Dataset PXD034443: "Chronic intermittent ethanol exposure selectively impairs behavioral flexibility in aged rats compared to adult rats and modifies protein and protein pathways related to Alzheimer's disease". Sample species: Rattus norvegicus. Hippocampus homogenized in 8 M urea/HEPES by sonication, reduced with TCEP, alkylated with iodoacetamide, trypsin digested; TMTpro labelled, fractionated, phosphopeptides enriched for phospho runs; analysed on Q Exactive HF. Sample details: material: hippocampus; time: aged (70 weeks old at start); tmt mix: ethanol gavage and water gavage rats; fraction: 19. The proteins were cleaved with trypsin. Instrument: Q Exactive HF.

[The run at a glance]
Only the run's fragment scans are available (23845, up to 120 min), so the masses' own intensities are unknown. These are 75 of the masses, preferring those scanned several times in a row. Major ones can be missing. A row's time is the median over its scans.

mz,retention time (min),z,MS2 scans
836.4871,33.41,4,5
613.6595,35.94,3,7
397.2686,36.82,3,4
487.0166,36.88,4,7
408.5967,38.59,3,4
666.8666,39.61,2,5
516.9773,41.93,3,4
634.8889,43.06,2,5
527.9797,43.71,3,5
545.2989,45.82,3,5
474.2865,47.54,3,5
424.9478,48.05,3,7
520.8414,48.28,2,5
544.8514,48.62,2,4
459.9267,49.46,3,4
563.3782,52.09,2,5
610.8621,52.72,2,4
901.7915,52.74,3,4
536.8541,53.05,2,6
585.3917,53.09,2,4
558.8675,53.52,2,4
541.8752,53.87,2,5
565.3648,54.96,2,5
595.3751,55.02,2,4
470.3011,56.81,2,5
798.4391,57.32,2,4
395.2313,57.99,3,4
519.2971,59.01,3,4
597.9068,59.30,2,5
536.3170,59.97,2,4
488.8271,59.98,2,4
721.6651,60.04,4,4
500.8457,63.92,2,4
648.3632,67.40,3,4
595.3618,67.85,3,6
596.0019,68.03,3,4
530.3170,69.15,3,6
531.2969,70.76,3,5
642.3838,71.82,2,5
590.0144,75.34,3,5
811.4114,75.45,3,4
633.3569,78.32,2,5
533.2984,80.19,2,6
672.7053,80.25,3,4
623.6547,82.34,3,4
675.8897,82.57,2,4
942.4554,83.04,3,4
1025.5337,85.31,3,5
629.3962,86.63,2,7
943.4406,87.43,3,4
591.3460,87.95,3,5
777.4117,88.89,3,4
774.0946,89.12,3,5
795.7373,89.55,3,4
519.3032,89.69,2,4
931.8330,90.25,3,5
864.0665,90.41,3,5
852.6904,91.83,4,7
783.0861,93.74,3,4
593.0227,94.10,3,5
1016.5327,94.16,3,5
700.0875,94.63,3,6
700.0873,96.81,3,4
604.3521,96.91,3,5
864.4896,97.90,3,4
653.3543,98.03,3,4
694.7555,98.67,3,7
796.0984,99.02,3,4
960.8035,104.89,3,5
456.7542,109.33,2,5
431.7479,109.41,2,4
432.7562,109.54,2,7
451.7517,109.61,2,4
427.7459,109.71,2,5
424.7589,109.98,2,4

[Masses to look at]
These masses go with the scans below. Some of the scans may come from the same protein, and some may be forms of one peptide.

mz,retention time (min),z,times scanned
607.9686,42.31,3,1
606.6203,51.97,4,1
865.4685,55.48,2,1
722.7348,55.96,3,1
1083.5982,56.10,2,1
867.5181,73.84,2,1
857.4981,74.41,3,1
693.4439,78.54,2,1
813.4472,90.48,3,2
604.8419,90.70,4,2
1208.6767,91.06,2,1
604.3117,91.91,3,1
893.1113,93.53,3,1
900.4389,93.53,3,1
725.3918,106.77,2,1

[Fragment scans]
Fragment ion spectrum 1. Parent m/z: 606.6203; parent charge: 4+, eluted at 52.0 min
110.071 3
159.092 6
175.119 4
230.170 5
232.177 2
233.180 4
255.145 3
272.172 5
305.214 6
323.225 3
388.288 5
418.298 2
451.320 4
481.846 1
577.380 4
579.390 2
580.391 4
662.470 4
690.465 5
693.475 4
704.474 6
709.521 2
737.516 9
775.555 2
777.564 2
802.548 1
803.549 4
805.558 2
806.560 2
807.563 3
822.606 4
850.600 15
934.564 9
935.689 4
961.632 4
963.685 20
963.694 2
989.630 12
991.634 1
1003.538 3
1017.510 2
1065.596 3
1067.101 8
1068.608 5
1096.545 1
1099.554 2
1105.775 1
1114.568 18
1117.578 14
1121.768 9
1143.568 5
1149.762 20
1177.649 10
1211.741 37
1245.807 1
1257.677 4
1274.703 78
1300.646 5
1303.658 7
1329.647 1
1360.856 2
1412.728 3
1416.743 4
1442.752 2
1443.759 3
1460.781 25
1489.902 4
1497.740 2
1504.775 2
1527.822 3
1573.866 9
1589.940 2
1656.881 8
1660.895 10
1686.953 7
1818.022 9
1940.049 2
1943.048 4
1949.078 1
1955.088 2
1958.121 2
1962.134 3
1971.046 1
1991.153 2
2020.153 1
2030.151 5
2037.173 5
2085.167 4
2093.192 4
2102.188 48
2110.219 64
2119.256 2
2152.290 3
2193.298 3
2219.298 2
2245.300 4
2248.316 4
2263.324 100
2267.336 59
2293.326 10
Putative peptide: (+304.21)-K(+304.21)IIWPGGETEK(+304.21)PR
Confidence: confident, 99%
Source protein: Glutamate receptor ionotropic, NMDA 1 (Grin1, P35439)
Labelled peaks: {"159.092": "immonium W", "175.119": "y1", "255.145": "y2-17", "272.172": "y2", "305.214": "whole tag", "704.474": "y3", "709.521": "a1", "737.516": "b1", "822.606": "a2", "850.600": "b2", "934.564": "y5", "935.689": "a3", "963.685": "b3", "1121.768": "a4", "1149.762": "b4", "1177.649": "y8", "1257.677": "y9-17", "1274.703": "y9", "1360.856": "b7", "1443.759": "y10-17", "1460.781": "y10", "1489.902": "b8", "1573.866": "y11", "1686.953": "y12", "2152.290": "b11"}

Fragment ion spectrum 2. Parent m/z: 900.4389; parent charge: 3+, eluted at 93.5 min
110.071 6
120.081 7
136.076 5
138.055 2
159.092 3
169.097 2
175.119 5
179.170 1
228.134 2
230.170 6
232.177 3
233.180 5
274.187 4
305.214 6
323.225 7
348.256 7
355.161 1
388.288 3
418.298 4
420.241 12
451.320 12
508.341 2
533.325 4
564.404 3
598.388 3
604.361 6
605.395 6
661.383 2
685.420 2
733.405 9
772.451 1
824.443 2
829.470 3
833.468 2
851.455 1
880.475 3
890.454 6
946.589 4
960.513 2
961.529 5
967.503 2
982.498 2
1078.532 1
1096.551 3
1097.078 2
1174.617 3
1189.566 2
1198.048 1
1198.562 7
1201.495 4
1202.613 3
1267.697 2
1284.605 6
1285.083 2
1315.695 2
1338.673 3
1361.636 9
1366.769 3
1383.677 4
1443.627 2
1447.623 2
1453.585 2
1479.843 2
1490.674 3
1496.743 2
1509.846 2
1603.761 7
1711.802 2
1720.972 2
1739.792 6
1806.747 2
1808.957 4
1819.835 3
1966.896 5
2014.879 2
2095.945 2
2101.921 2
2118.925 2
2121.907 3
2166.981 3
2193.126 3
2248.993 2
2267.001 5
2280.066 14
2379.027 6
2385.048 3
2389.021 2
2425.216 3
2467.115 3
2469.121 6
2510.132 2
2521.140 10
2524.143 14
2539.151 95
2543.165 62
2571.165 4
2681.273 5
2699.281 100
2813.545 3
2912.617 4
Putative peptide: (+304.21)-DLAEFSELEYSEMGSSFK(+304.21) + a sodium ion in place of a proton (+21.982 Da) (site open)
Confidence: fairly confident, 90%
Source protein: Reticulon-4 (Rtn4, Q9JK11)
Labelled peaks: {"120.081": "immonium F", "136.076": "immonium Y", "305.214": "whole tag", "420.241": "b1", "451.320": "y1", "533.325": "b2", "598.388": "y2", "604.361": "b3", "685.420": "y3", "733.405": "b4", "772.451": "y4", "829.470": "y5", "880.475": "b5", "960.513": "y6", "967.503": "b6", "1078.532": "b7-18", "1096.551": "b7", "1198.562": "y8", "1338.673": "b9", "1361.636": "y9", "1490.674": "y10", "1603.761": "y11", "1711.802": "a12", "1739.792": "b12", "1819.835": "y13", "1966.896": "y14", "2014.879": "b15", "2095.945": "y15", "2101.921": "b16", "2166.981": "y16", "2248.993": "b17", "2280.066": "y17"}

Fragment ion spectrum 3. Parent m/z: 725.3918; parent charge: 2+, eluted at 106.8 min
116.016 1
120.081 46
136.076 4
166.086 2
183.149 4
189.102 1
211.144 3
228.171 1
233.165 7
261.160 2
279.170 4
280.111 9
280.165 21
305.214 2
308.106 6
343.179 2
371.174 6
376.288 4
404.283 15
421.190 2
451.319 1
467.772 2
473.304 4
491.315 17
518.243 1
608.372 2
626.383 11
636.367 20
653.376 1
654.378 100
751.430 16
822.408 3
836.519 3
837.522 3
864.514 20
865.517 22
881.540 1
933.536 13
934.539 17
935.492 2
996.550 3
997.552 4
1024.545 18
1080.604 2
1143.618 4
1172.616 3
Putative peptide: (+304.21)-VSYPLC(+57.02)FIF
Confidence: confident, 99%
Source protein: Glia maturation factor beta (Gmfb, Q63228) (or a close relative)
Labelled peaks: {"120.081": "immonium F", "136.076": "immonium Y", "166.086": "y1", "183.149": "int(PL-28)", "211.144": "int(PL)", "261.160": "y2-18", "279.170": "y2", "280.111": "int(C(+57.02)F-28)", "305.214": "whole tag", "308.106": "int(C(+57.02)F)", "371.174": "int(PLC(+57.02))", "376.288": "a1", "404.283": "b1", "421.190": "int(LC(+57.02)F)", "473.304": "b2-18", "491.315": "b2", "518.243": "int(PLC(+57.02)F)", "626.383": "a3", "636.367": "b3-18", "654.378": "b3", "751.430": "b4", "836.519": "a5", "837.522": "a5+i", "864.514": "b5", "865.517": "b5+i", "996.550": "a6", "1024.545": "b6"}

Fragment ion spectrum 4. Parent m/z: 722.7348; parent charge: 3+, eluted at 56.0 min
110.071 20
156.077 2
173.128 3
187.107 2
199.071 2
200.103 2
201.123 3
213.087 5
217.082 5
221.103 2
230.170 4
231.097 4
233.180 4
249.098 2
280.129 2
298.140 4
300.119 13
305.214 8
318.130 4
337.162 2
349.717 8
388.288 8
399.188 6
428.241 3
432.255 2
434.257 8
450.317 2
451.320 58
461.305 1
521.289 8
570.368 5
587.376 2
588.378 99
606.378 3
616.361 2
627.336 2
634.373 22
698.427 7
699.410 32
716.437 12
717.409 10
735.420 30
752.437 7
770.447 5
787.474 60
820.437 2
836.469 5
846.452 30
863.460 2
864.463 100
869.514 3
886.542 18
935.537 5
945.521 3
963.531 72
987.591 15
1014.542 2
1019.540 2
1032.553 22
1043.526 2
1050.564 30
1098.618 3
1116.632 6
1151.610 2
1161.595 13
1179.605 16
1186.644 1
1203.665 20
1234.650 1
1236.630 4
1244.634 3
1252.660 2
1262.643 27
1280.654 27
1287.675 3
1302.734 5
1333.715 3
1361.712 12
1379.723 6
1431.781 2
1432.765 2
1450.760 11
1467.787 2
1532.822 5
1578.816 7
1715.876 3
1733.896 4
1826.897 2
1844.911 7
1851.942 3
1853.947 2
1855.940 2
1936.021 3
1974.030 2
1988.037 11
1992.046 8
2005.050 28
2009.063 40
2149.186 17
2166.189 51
Putative peptide: (+304.21)-ESLTEVSETVAQHK(+304.21)
Confidence: confident, 99%
Source protein: Reticulon-4 (Rtn4, Q9JK11)
Labelled peaks: {"110.071": "immonium H", "173.128": "int(SL-28)", "187.107": "int(VS)", "199.071": "int(SE-18)", "200.103": "int(AQ)", "201.123": "int(SL)", "213.087": "int(TE-18)", "217.082": "int(SE)", "231.097": "int(TE)", "300.119": "int(SET-18)", "305.214": "whole tag", "318.130": "int(SET)", "337.162": "int(AQH)", "434.257": "b1", "451.320": "y1", "521.289": "b2", "570.368": "y2-18", "588.378": "y2", "606.378": "a3", "616.361": "b3-18", "634.373": "b3", "698.427": "y3-18", "699.410": "y3-17", "716.437": "y3", "717.409": "b4-18", "735.420": "b4", "770.447": "y4-17", "787.474": "y4", "836.469": "a5", "846.452": "b5-18", "864.463": "b5", "869.514": "y5-17", "886.542": "y5", "935.537": "a6", "945.521": "b6-18", "963.531": "b6", "987.591": "y6", "1032.553": "b7-18", "1050.564": "b7", "1098.618": "y7-18", "1116.632": "y7", "1151.610": "a8", "1161.595": "b8-18", "1179.605": "b8", "1186.644": "y8-17", "1203.665": "y8", "1252.660": "a9", "1262.643": "b9-18", "1280.654": "b9", "1302.734": "y9", "1361.712": "b10-18", "1379.723": "b10", "1431.781": "y10", "1450.760": "b11", "1532.822": "y11", "1578.816": "b12", "1715.876": "b13", "2166.189": "precursor"}

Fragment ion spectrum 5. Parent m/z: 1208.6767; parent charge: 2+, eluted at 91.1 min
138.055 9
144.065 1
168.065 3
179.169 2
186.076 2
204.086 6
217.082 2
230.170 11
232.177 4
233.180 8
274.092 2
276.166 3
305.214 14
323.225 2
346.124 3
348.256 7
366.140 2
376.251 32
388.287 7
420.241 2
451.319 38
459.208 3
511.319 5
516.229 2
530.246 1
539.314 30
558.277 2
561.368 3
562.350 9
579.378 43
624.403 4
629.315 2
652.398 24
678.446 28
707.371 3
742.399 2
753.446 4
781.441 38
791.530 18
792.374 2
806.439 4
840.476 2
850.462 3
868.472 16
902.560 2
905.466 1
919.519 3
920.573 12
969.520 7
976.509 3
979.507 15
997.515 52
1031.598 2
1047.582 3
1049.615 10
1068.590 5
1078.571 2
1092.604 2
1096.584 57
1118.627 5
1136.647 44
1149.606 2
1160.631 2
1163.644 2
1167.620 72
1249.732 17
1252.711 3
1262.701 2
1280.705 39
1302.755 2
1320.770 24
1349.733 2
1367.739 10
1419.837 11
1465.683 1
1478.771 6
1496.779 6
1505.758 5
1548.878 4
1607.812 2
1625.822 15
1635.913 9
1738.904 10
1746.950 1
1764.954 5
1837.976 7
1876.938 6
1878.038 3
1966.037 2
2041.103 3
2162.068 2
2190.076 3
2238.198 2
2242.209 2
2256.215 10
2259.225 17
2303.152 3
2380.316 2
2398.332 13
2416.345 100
Putative peptide: (+304.21)-AYLESEVAISEELVQK(+304.21)
Confidence: confident, 99%
Source protein: Reticulon-4 (Rtn4, Q9JK11)
Labelled peaks: {"217.082": "int(ES)", "305.214": "whole tag", "346.124": "int(ESE)", "348.256": "a1", "376.251": "b1", "451.319": "y1", "459.208": "int(LESE)", "511.319": "a2", "539.314": "b2", "561.368": "y2-18", "562.350": "y2-17", "579.378": "y2", "624.403": "a3", "652.398": "b3", "678.446": "y3", "753.446": "a4", "781.441": "b4", "791.530": "y4", "840.476": "a5", "850.462": "b5-18", "868.472": "b5", "902.560": "y5-18", "920.573": "y5", "969.520": "a6", "979.507": "b6-18", "997.515": "b6", "1031.598": "y6-18", "1049.615": "y6", "1068.590": "a7", "1078.571": "b7-18", "1096.584": "b7", "1118.627": "y7-18", "1136.647": "y7", "1149.606": "b8-18", "1167.620": "b8", "1249.732": "y8", "1252.711": "a9", "1262.701": "b9-18", "1280.705": "b9", "1302.755": "y9-18", "1320.770": "y9", "1349.733": "b10-18", "1367.739": "b10", "1419.837": "y10", "1478.771": "b11-18", "1496.779": "b11", "1548.878": "y11", "1607.812": "b12-18", "1625.822": "b12", "1635.913": "y12", "1738.904": "b13", "1746.950": "y13-18", "1764.954": "y13", "1837.976": "b14", "1878.038": "y14", "1966.037": "b15", "2041.103": "y15", "2416.345": "precursor"}

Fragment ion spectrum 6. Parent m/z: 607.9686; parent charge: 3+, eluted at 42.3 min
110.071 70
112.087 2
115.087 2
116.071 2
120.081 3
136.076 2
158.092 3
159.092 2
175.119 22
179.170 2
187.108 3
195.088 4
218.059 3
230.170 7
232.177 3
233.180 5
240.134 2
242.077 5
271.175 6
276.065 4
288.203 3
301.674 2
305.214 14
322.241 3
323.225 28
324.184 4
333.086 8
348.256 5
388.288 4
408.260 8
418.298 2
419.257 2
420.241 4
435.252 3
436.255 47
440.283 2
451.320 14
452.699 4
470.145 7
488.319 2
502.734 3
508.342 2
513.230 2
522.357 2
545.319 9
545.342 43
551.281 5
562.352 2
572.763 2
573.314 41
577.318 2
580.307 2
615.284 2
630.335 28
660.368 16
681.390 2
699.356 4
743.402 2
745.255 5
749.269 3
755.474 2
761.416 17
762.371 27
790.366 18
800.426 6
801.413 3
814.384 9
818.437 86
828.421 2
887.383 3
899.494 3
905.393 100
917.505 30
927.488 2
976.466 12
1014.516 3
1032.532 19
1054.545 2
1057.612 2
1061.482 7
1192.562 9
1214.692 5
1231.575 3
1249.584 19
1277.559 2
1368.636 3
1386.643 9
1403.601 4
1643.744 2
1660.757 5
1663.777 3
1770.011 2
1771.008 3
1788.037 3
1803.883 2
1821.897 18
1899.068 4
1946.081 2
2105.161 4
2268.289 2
Putative peptide: (+304.21)-MHGC(+57.02)DVGTDGSLLR
Confidence: confident, 99%
Source protein: A2b (RT1-A2b, Q9QYP7)
Labelled peaks: {"110.071": "immonium H", "112.087": "immonium R-17", "158.092": "y1-17", "175.119": "y1", "195.088": "int(HG)", "218.059": "int(GC(+57.02))", "271.175": "y2-17", "276.065": "int(C(+57.02)D)", "288.203": "y2", "305.214": "whole tag", "333.086": "int(GC(+57.02)D)", "408.260": "a1", "436.255": "b1", "470.145": "int(HGC(+57.02)D)", "488.319": "y4", "502.734": "b6^2", "545.319": "a2", "545.342": "y5", "572.763": "b8-18^2", "573.314": "b2", "630.335": "b3", "660.368": "y6", "743.402": "y7-18", "761.416": "y7", "762.371": "a4", "790.366": "b4", "800.426": "y8-18", "801.413": "y8-17", "818.437": "y8", "887.383": "b5-18", "899.494": "y9-18", "905.393": "b5", "917.505": "y9", "1014.516": "y10-18", "1032.532": "y10", "1061.482": "b7", "1192.562": "y11", "1231.575": "y12-18", "1249.584": "y12", "1277.559": "b9", "1368.636": "y13-18", "1386.643": "y13", "1403.601": "b11-18", "1821.897": "precursor"}

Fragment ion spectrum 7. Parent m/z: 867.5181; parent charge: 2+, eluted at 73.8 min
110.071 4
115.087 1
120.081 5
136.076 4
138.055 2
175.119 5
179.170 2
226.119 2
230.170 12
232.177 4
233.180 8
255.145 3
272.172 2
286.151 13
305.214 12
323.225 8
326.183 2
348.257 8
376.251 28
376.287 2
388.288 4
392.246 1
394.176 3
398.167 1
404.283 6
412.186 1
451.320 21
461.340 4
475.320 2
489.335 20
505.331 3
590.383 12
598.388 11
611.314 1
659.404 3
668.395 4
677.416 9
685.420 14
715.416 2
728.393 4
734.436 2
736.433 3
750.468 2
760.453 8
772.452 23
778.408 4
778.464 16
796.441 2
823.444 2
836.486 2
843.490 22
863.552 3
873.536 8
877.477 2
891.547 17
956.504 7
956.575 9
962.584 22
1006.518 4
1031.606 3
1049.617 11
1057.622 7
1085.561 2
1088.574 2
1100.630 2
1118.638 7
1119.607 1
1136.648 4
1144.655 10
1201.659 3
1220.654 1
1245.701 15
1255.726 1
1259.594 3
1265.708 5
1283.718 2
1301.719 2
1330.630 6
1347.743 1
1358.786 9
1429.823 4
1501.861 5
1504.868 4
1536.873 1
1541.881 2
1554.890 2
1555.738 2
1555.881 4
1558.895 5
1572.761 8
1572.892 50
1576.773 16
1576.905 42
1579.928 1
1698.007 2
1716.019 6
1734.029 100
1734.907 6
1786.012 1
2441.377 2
Putative peptide: (+304.21)-AITSTLASSFK(+304.21)
Confidence: confident, 99%
Source protein: Glutamate receptor ionotropic, NMDA 1 (Grin1, P35439)
Labelled peaks: {"120.081": "immonium F", "305.214": "whole tag", "348.257": "a1", "376.251": "b1", "451.320": "y1", "461.340": "a2", "489.335": "b2", "590.383": "b3", "598.388": "y2", "659.404": "b4-18", "668.395": "y3-17", "677.416": "b4", "685.420": "y3", "750.468": "a5", "760.453": "b5-18", "772.452": "y4", "778.464": "b5", "843.490": "y5", "863.552": "a6", "873.536": "b6-18", "891.547": "b6", "956.575": "y6", "962.584": "b7", "1031.606": "b8-18", "1049.617": "b8", "1057.622": "y7", "1118.638": "b9-18", "1136.648": "b9", "1144.655": "y8", "1245.701": "y9", "1255.726": "a10", "1265.708": "b10-18", "1283.718": "b10", "1358.786": "y10", "1734.029": "precursor"}

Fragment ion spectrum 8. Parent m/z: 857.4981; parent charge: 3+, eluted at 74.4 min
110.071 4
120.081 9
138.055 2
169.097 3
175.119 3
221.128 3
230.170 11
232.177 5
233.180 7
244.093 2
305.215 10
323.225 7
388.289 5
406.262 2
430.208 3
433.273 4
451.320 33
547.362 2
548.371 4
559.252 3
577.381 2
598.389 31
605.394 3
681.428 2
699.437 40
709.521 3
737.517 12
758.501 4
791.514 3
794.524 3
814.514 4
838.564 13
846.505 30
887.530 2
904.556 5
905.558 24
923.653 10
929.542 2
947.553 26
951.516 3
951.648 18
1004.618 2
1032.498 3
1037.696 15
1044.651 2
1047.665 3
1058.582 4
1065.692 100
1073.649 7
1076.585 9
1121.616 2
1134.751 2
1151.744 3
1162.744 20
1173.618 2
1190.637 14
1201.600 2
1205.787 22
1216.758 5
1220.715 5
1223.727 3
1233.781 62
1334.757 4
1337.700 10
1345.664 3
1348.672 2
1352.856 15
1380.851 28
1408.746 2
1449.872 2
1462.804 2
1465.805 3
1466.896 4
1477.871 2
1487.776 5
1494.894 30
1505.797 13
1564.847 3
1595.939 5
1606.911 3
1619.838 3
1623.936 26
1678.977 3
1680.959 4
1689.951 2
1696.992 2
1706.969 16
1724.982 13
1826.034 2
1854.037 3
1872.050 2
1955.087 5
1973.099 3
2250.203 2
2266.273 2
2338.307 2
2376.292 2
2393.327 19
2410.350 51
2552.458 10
Putative peptide: (+304.21)-K(+304.21)TLNPAFNETFTFK(+304.21)
Confidence: confident, 99%
Source protein: Synaptotagmin-2 (Syt2, P29101)
Labelled peaks: {"120.081": "immonium F", "169.097": "int(PA)", "244.093": "int(NE)", "305.215": "whole tag", "430.208": "int(NPAF)", "451.320": "y1", "559.252": "int(PAFNE)", "598.389": "y2", "681.428": "y3-18", "699.437": "y3", "709.521": "a1", "737.517": "b1", "838.564": "b2", "846.505": "y4", "923.653": "a3", "929.542": "y5-18", "947.553": "y5", "951.648": "b3", "1037.696": "a4", "1058.582": "y6-18", "1065.692": "b4", "1134.751": "a5", "1162.744": "b5", "1173.618": "y7-17", "1190.637": "y7", "1205.787": "a6", "1216.758": "b6-17", "1233.781": "b6", "1337.700": "y8", "1352.856": "a7", "1380.851": "b7", "1408.746": "y9", "1466.896": "a8", "1477.871": "b8-17", "1487.776": "y10-18", "1494.894": "b8", "1505.797": "y10", "1595.939": "a9", "1606.911": "b9-17", "1619.838": "y11", "1623.936": "b9", "1696.992": "a10", "1706.969": "b10-18", "1724.982": "b10", "1854.037": "b11-18", "1872.050": "b11", "1955.087": "b12-18", "1973.099": "b12"}

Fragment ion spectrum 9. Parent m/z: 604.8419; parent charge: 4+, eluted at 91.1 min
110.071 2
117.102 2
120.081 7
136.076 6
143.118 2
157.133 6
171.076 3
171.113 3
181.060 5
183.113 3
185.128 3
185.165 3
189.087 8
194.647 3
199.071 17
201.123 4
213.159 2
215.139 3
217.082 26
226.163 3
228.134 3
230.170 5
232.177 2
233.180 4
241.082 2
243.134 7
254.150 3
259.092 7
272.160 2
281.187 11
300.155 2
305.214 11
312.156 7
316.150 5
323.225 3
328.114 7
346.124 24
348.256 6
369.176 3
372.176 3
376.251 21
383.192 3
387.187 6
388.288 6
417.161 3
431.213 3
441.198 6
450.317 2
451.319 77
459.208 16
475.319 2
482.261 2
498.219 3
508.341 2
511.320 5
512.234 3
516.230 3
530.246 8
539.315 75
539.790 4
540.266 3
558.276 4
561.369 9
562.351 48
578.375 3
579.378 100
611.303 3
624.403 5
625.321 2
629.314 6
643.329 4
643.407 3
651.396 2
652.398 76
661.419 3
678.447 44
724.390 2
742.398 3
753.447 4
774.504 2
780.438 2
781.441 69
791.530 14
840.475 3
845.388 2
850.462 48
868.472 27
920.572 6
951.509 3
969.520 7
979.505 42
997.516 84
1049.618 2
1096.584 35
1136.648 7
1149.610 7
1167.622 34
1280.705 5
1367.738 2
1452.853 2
Same neutral mass as scan 5, in a different charge state and at about the same time. The peaks in common include that scan's b10, y1, y2, y3, y4, y5, y6 and y7.
Putative peptide: (+304.21)-AYLESEVAISEELVQK(+304.21)
Confidence: confident, 99%
Source protein: Reticulon-4 (Rtn4, Q9JK11)
Labelled peaks: {"136.076": "immonium Y", "143.118": "int(VA-28)", "157.133": "int(AI-28)", "171.113": "int(VA)", "183.113": "int(IS-18)", "185.128": "int(AI)", "185.165": "int(LV-28)", "189.087": "int(ES-28)", "199.071": "int(ES-18)", "201.123": "int(IS)", "213.159": "int(LV)", "215.139": "int(LE-28)", "217.082": "int(ES)", "226.163": "y1^2", "228.134": "int(VQ)", "241.082": "int(EE-18)", "243.134": "int(LE)", "254.150": "int(AIS-18)", "259.092": "int(EE)", "272.160": "int(AIS)", "300.155": "int(EVA)", "305.214": "whole tag", "316.150": "int(SEV)", "328.114": "int(ESE-18)", "346.124": "int(ESE)", "348.256": "a1", "372.176": "int(EEL)", "376.251": "b1", "387.187": "int(SEVA)", "451.319": "y1", "459.208": "int(LESE)", "511.320": "a2", "539.315": "b2", "561.369": "y2-18", "562.351": "y2-17", "579.378": "y2", "624.403": "a3", "652.398": "b3", "661.419": "y3-17", "678.447": "y3", "753.447": "a4", "774.504": "y4-17", "781.441": "b4", "791.530": "y4", "840.475": "a5", "850.462": "b5-18", "868.472": "b5", "920.572": "y5", "969.520": "a6", "979.505": "b6-18", "997.516": "b6", "1049.618": "y6", "1096.584": "b7", "1136.648": "y7", "1149.610": "b8-18", "1167.622": "b8", "1280.705": "b9", "1367.738": "b10"}

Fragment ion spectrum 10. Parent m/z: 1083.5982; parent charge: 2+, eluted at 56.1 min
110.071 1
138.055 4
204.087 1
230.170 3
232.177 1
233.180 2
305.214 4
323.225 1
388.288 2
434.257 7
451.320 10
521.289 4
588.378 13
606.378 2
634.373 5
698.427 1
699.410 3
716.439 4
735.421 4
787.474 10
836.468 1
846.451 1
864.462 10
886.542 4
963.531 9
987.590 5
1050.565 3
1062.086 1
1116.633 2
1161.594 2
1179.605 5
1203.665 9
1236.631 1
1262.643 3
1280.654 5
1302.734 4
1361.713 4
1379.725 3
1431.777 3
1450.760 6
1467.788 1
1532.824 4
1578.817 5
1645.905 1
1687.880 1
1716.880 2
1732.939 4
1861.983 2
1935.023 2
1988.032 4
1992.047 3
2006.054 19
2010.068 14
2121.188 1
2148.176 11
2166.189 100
Same neutral mass as scan 4, in a different charge state and at about the same time. Recurring here: that scan's y4, y5, y6, y7, y8, y9, y10 and y11.
Putative peptide: (+304.21)-ESLTEVSETVAQHK(+304.21)
Confidence: confident, 99%
Source protein: Reticulon-4 (Rtn4, Q9JK11)
Labelled peaks: {"110.071": "immonium H", "305.214": "whole tag", "434.257": "b1", "451.320": "y1", "521.289": "b2", "588.378": "y2", "606.378": "a3", "634.373": "b3", "698.427": "y3-18", "699.410": "y3-17", "716.439": "y3", "735.421": "b4", "787.474": "y4", "836.468": "a5", "846.451": "b5-18", "864.462": "b5", "886.542": "y5", "963.531": "b6", "987.590": "y6", "1050.565": "b7", "1116.633": "y7", "1161.594": "b8-18", "1179.605": "b8", "1203.665": "y8", "1262.643": "b9-18", "1280.654": "b9", "1302.734": "y9", "1361.713": "b10-18", "1379.725": "b10", "1431.777": "y10", "1450.760": "b11", "1532.824": "y11", "1578.817": "b12", "1645.905": "y12", "1732.939": "y13", "2166.189": "precursor"}

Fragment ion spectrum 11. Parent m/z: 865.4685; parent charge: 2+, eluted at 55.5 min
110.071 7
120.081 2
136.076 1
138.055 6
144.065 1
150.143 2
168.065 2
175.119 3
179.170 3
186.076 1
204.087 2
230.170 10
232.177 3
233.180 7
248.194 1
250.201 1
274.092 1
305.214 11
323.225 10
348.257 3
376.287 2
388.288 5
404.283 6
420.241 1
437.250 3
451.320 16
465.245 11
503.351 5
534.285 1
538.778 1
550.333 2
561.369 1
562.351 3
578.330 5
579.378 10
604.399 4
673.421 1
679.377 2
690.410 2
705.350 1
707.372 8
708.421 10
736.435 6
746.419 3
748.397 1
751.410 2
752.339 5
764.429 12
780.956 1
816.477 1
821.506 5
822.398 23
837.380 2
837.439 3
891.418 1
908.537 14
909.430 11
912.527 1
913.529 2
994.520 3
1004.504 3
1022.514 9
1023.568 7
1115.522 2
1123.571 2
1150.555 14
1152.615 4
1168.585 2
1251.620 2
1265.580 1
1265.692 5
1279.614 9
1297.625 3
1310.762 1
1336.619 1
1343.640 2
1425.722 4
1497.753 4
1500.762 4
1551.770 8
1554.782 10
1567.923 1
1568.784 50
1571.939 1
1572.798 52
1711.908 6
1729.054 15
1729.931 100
Putative peptide: (+304.21)-C(+57.02)LEDSLEQK(+304.21)
Confidence: confident, 99%
Source protein: Reticulon-4 (Rtn4, Q9JK11)
Labelled peaks: {"305.214": "whole tag", "437.250": "a1", "451.320": "y1", "465.245": "b1", "550.333": "a2", "561.369": "y2-18", "562.351": "y2-17", "578.330": "b2", "579.378": "y2", "679.377": "a3", "690.410": "y3-18", "707.372": "b3", "708.421": "y3", "821.506": "y4", "822.398": "b4", "891.418": "b5-18", "908.537": "y5", "909.430": "b5", "994.520": "a6", "1004.504": "b6-18", "1022.514": "b6", "1023.568": "y6", "1152.615": "y7", "1251.620": "a8", "1265.692": "y8", "1279.614": "b8", "1729.931": "precursor"}

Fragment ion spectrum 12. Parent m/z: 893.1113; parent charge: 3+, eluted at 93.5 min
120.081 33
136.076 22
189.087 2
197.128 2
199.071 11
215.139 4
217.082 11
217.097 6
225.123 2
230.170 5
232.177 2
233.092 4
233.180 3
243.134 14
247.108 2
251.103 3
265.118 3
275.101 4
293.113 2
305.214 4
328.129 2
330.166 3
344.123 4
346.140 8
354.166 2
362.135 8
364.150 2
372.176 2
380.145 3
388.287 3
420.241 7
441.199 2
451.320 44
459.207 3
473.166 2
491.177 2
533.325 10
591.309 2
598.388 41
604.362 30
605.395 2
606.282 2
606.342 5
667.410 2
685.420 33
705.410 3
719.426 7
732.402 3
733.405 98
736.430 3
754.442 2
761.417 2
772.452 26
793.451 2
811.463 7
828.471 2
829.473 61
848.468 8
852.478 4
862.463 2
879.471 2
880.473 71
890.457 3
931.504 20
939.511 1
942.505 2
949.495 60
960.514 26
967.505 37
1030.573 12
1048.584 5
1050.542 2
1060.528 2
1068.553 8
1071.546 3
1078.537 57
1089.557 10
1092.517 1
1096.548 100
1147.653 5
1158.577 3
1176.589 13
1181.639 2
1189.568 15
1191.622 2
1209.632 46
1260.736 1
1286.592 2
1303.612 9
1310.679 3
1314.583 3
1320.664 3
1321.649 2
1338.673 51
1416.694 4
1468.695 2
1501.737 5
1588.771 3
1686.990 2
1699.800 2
Compared with scan 2, this peptide measures about 21.98 Da lighter. The peaks in common include that scan's b7, b9, y1, y2, y3, y4, y5 and y6. Shifted by that mass: that scan's y8 to 1176.589, y10 to 1468.695.
Putative peptide: (+304.21)-DLAEFSELEYSEMGSSFK(+304.21)
Confidence: confident, 99%
Source protein: Reticulon-4 (Rtn4, Q9JK11)
Labelled peaks: {"120.081": "immonium F", "136.076": "immonium Y", "189.087": "int(SE-28)", "199.071": "int(SE-18)", "215.139": "int(EL-28)", "217.082": "int(SE)", "225.123": "int(EL-18)", "233.092": "int(YS-18)", "243.134": "int(EL)", "251.103": "int(YS)", "265.118": "int(EY-28)", "275.101": "int(EY-18)", "293.113": "int(EY)", "305.214": "whole tag", "330.166": "int(SEL)", "346.140": "int(EFS-18)", "354.166": "int(ELE-18)", "362.135": "int(EYS-18)", "364.150": "int(EFS)", "372.176": "int(ELE)", "380.145": "int(EYS)", "420.241": "b1", "451.320": "y1", "459.207": "int(SELE)", "533.325": "b2", "598.388": "y2", "604.362": "b3", "667.410": "y3-18", "685.420": "y3", "705.410": "a4", "733.405": "b4", "754.442": "y4-18", "772.452": "y4", "811.463": "y5-18", "829.473": "y5", "852.478": "a5", "862.463": "b5-18", "880.473": "b5", "939.511": "a6", "942.505": "y6-18", "949.495": "b6-18", "960.514": "y6", "967.505": "b6", "1068.553": "a7", "1071.546": "y7-18", "1078.537": "b7-18", "1089.557": "y7", "1096.548": "b7", "1158.577": "y8-18", "1176.589": "y8", "1181.639": "a8", "1191.622": "b8-18", "1209.632": "b8", "1310.679": "a9", "1320.664": "b9-18", "1321.649": "y9-18", "1338.673": "b9", "1468.695": "y10", "1501.737": "b10", "1588.771": "b11", "1699.800": "b12-18"}
Probably mixed in: (+304.21)-SDVLETVVLINPSDEAVSTEVR, 3+, precursor 892.81. Ions: y5 591.309, b3 606.342, b4 719.426, y7 761.417, b5 848.468, y8 890.457, b7 1048.584, y10 1092.517, b8 1147.653, y11 1189.568, b9 1260.736, y12 1303.612, y13 1416.694

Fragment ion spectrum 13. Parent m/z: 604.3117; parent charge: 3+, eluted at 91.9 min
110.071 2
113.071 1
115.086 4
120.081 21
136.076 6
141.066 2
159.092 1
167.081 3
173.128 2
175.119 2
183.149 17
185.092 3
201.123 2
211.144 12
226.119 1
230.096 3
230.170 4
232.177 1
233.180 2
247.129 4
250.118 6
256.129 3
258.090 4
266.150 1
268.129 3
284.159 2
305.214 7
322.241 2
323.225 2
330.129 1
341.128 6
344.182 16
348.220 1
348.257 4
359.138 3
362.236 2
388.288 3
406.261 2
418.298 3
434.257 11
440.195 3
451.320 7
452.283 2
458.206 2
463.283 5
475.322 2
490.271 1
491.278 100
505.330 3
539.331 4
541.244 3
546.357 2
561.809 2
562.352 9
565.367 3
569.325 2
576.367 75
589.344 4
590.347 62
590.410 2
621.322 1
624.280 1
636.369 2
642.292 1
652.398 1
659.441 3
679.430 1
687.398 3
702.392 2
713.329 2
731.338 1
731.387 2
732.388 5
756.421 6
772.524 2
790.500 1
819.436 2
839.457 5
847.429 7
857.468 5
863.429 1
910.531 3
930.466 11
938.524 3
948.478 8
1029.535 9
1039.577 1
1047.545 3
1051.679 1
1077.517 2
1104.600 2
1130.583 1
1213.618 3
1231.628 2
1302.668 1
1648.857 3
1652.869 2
Putative peptide: (+304.21)-GEVPC(+57.02)TVTTAFPLD
Confidence: confident, 99%
Source protein: ATP synthase peripheral stalk subunit OSCP, mitochondrial (Atp5po, Q06647)
Labelled peaks: {"120.081": "immonium F", "173.128": "int(TV-28)", "183.149": "int(PL-28)", "201.123": "int(TV)", "211.144": "int(PL)", "230.096": "int(PC(+57.02)-28)", "247.129": "y2", "258.090": "int(PC(+57.02))", "305.214": "whole tag", "341.128": "int(PC(+57.02)T-18)", "344.182": "y3", "359.138": "int(PC(+57.02)T)", "362.236": "b1", "458.206": "int(VPC(+57.02)T)", "463.283": "a2", "491.278": "b2", "562.352": "a3", "590.347": "b3", "687.398": "b4", "819.436": "a5", "847.429": "b5", "930.466": "b6-18", "948.478": "b6", "1029.535": "b7-18", "1047.545": "b7", "1130.583": "b8-18", "1231.628": "b9-18", "1302.668": "b10-18"}

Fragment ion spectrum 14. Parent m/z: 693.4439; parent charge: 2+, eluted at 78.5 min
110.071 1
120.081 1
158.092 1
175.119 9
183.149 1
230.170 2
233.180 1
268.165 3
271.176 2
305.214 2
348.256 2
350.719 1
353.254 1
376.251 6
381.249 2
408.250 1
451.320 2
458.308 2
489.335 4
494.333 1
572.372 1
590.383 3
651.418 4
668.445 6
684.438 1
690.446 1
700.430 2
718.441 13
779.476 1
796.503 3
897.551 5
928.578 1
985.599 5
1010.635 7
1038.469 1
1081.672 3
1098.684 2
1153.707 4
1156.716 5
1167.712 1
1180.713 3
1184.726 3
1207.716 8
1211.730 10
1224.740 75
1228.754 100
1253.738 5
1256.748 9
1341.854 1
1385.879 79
Putative peptide: (+304.21)-ALTQPLGLLR
Confidence: confident, 99%
Source protein: Myeloid-associated differentiation marker (Myadm, Q6VBQ5)
Labelled peaks: {"158.092": "y1-17", "175.119": "y1", "268.165": "int(PLG)", "271.176": "y2-17", "305.214": "whole tag", "348.256": "a1", "376.251": "b1", "381.249": "int(PLGL)", "458.308": "y4", "489.335": "b2", "494.333": "int(PLGLL)", "572.372": "b3-18", "590.383": "b3", "651.418": "y6-17", "668.445": "y6", "684.438": "precursor-18^2", "690.446": "a4", "700.430": "b4-18", "718.441": "b4", "779.476": "y7-17", "796.503": "y7", "897.551": "y8", "928.578": "b6", "985.599": "b7", "1010.635": "y9", "1098.684": "b8", "1385.879": "precursor"}

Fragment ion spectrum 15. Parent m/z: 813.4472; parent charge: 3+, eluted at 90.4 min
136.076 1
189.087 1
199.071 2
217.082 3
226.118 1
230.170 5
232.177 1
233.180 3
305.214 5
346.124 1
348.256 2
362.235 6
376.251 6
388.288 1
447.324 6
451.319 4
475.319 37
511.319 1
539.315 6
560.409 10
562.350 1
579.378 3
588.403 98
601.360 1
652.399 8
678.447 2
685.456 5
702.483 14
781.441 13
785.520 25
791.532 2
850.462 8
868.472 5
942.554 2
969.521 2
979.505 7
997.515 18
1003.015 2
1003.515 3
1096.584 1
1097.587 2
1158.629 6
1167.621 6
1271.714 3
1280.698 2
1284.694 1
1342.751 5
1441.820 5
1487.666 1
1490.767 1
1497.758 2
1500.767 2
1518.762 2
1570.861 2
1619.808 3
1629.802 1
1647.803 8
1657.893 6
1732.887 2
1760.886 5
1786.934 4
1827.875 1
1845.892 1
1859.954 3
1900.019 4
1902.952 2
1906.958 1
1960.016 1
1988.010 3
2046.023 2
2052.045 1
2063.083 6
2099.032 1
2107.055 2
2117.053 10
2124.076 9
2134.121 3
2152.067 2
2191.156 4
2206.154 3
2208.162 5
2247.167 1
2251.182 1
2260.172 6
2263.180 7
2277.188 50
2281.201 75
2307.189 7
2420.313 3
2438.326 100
Relative to scan 5, this peptide measures about 21.98 Da heavier. Recurring here: that scan's b6, b7, b8, b9, y1, y2, y3 and y4. Moved by the same mass: scan 5's b11 to 1518.762, b12 to 1647.803, b13 to 1760.886, b14 to 1859.954, b15 to 1988.010.
Putative peptide: (+304.21)-AYLESEVAISEELVQK(+304.21), carrying a sodium ion in place of a proton (+21.982 Da) at an undetermined site
Confidence: fairly confident, 90%
Source protein: Reticulon-4 (Rtn4, Q9JK11)
Labelled peaks: {"136.076": "immonium Y", "305.214": "whole tag", "346.124": "int(ESE)", "348.256": "a1", "376.251": "b1", "451.319": "y1", "511.319": "a2", "539.315": "b2", "562.350": "y2-17", "579.378": "y2", "652.399": "b3", "678.447": "y3", "781.441": "b4", "791.532": "y4", "850.462": "b5-18", "868.472": "b5", "969.521": "a6", "979.505": "b6-18", "997.515": "b6", "1096.584": "b7", "1097.587": "b7+i", "1158.629": "y7", "1167.621": "b8", "1271.714": "y8", "1280.698": "b9", "1342.751": "y9", "1441.820": "y10", "1490.767": "a11", "1518.762": "b11", "1570.861": "y11", "1619.808": "a12", "1629.802": "b12-18", "1647.803": "b12", "1657.893": "y12", "1732.887": "a13", "1760.886": "b13", "1786.934": "y13", "1859.954": "b14", "1900.019": "y14", "1960.016": "a15", "1988.010": "b15", "2063.083": "y15", "2438.326": "precursor"}

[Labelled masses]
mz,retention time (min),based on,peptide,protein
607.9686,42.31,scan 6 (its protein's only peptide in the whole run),(+304.21)-MHGC(+57.02)DVGTDGSLLR,RT1-A2b (rests on one peptide)
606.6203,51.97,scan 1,(+304.21)-K(+304.21)IIWPGGETEK(+304.21)PR,Grin1
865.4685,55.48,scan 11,(+304.21)-C(+57.02)LEDSLEQK(+304.21),Rtn4
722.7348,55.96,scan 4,(+304.21)-ESLTEVSETVAQHK(+304.21),Rtn4
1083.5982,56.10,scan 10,(+304.21)-ESLTEVSETVAQHK(+304.21),Rtn4
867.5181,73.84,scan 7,(+304.21)-AITSTLASSFK(+304.21),Grin1
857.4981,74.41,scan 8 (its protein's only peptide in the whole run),(+304.21)-K(+304.21)TLNPAFNETFTFK(+304.21),Syt2 (rests on one peptide)
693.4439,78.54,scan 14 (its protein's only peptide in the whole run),(+304.21)-ALTQPLGLLR,Myadm (rests on one peptide)
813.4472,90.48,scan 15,(+304.21)-AYLESEVAISEELVQK(+304.21) with a sodium ion in place of a proton (+21.982 Da); the site is not settled,Rtn4
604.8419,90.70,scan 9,(+304.21)-AYLESEVAISEELVQK(+304.21),Rtn4
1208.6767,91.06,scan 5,(+304.21)-AYLESEVAISEELVQK(+304.21),Rtn4
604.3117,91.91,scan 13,(+304.21)-GEVPC(+57.02)TVTTAFPLD,Atp5po
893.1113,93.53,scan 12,(+304.21)-DLAEFSELEYSEMGSSFK(+304.21),Rtn4
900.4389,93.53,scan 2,(+304.21)-DLAEFSELEYSEMGSSFK(+304.21) with a sodium ion in place of a proton (+21.982 Da); the site is not settled,Rtn4
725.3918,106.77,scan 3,(+304.21)-VSYPLC(+57.02)FIF,Gmfb (or a close relative)

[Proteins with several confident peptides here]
- Scans 1 and 7: 2 peptides of Glutamate receptor ionotropic, NMDA 1 (Grin1, P35439). These scans cover residues 378-390 and 882-892 of its 938 residues.
- Scans 2, 4, 5, 9, 10, 11, 12 and 15: 4 peptides of Reticulon-4 (Rtn4, Q9JK11). These scans cover residues 276-293, 403-411, 746-759 and 1046-1061 of its 1163 residues.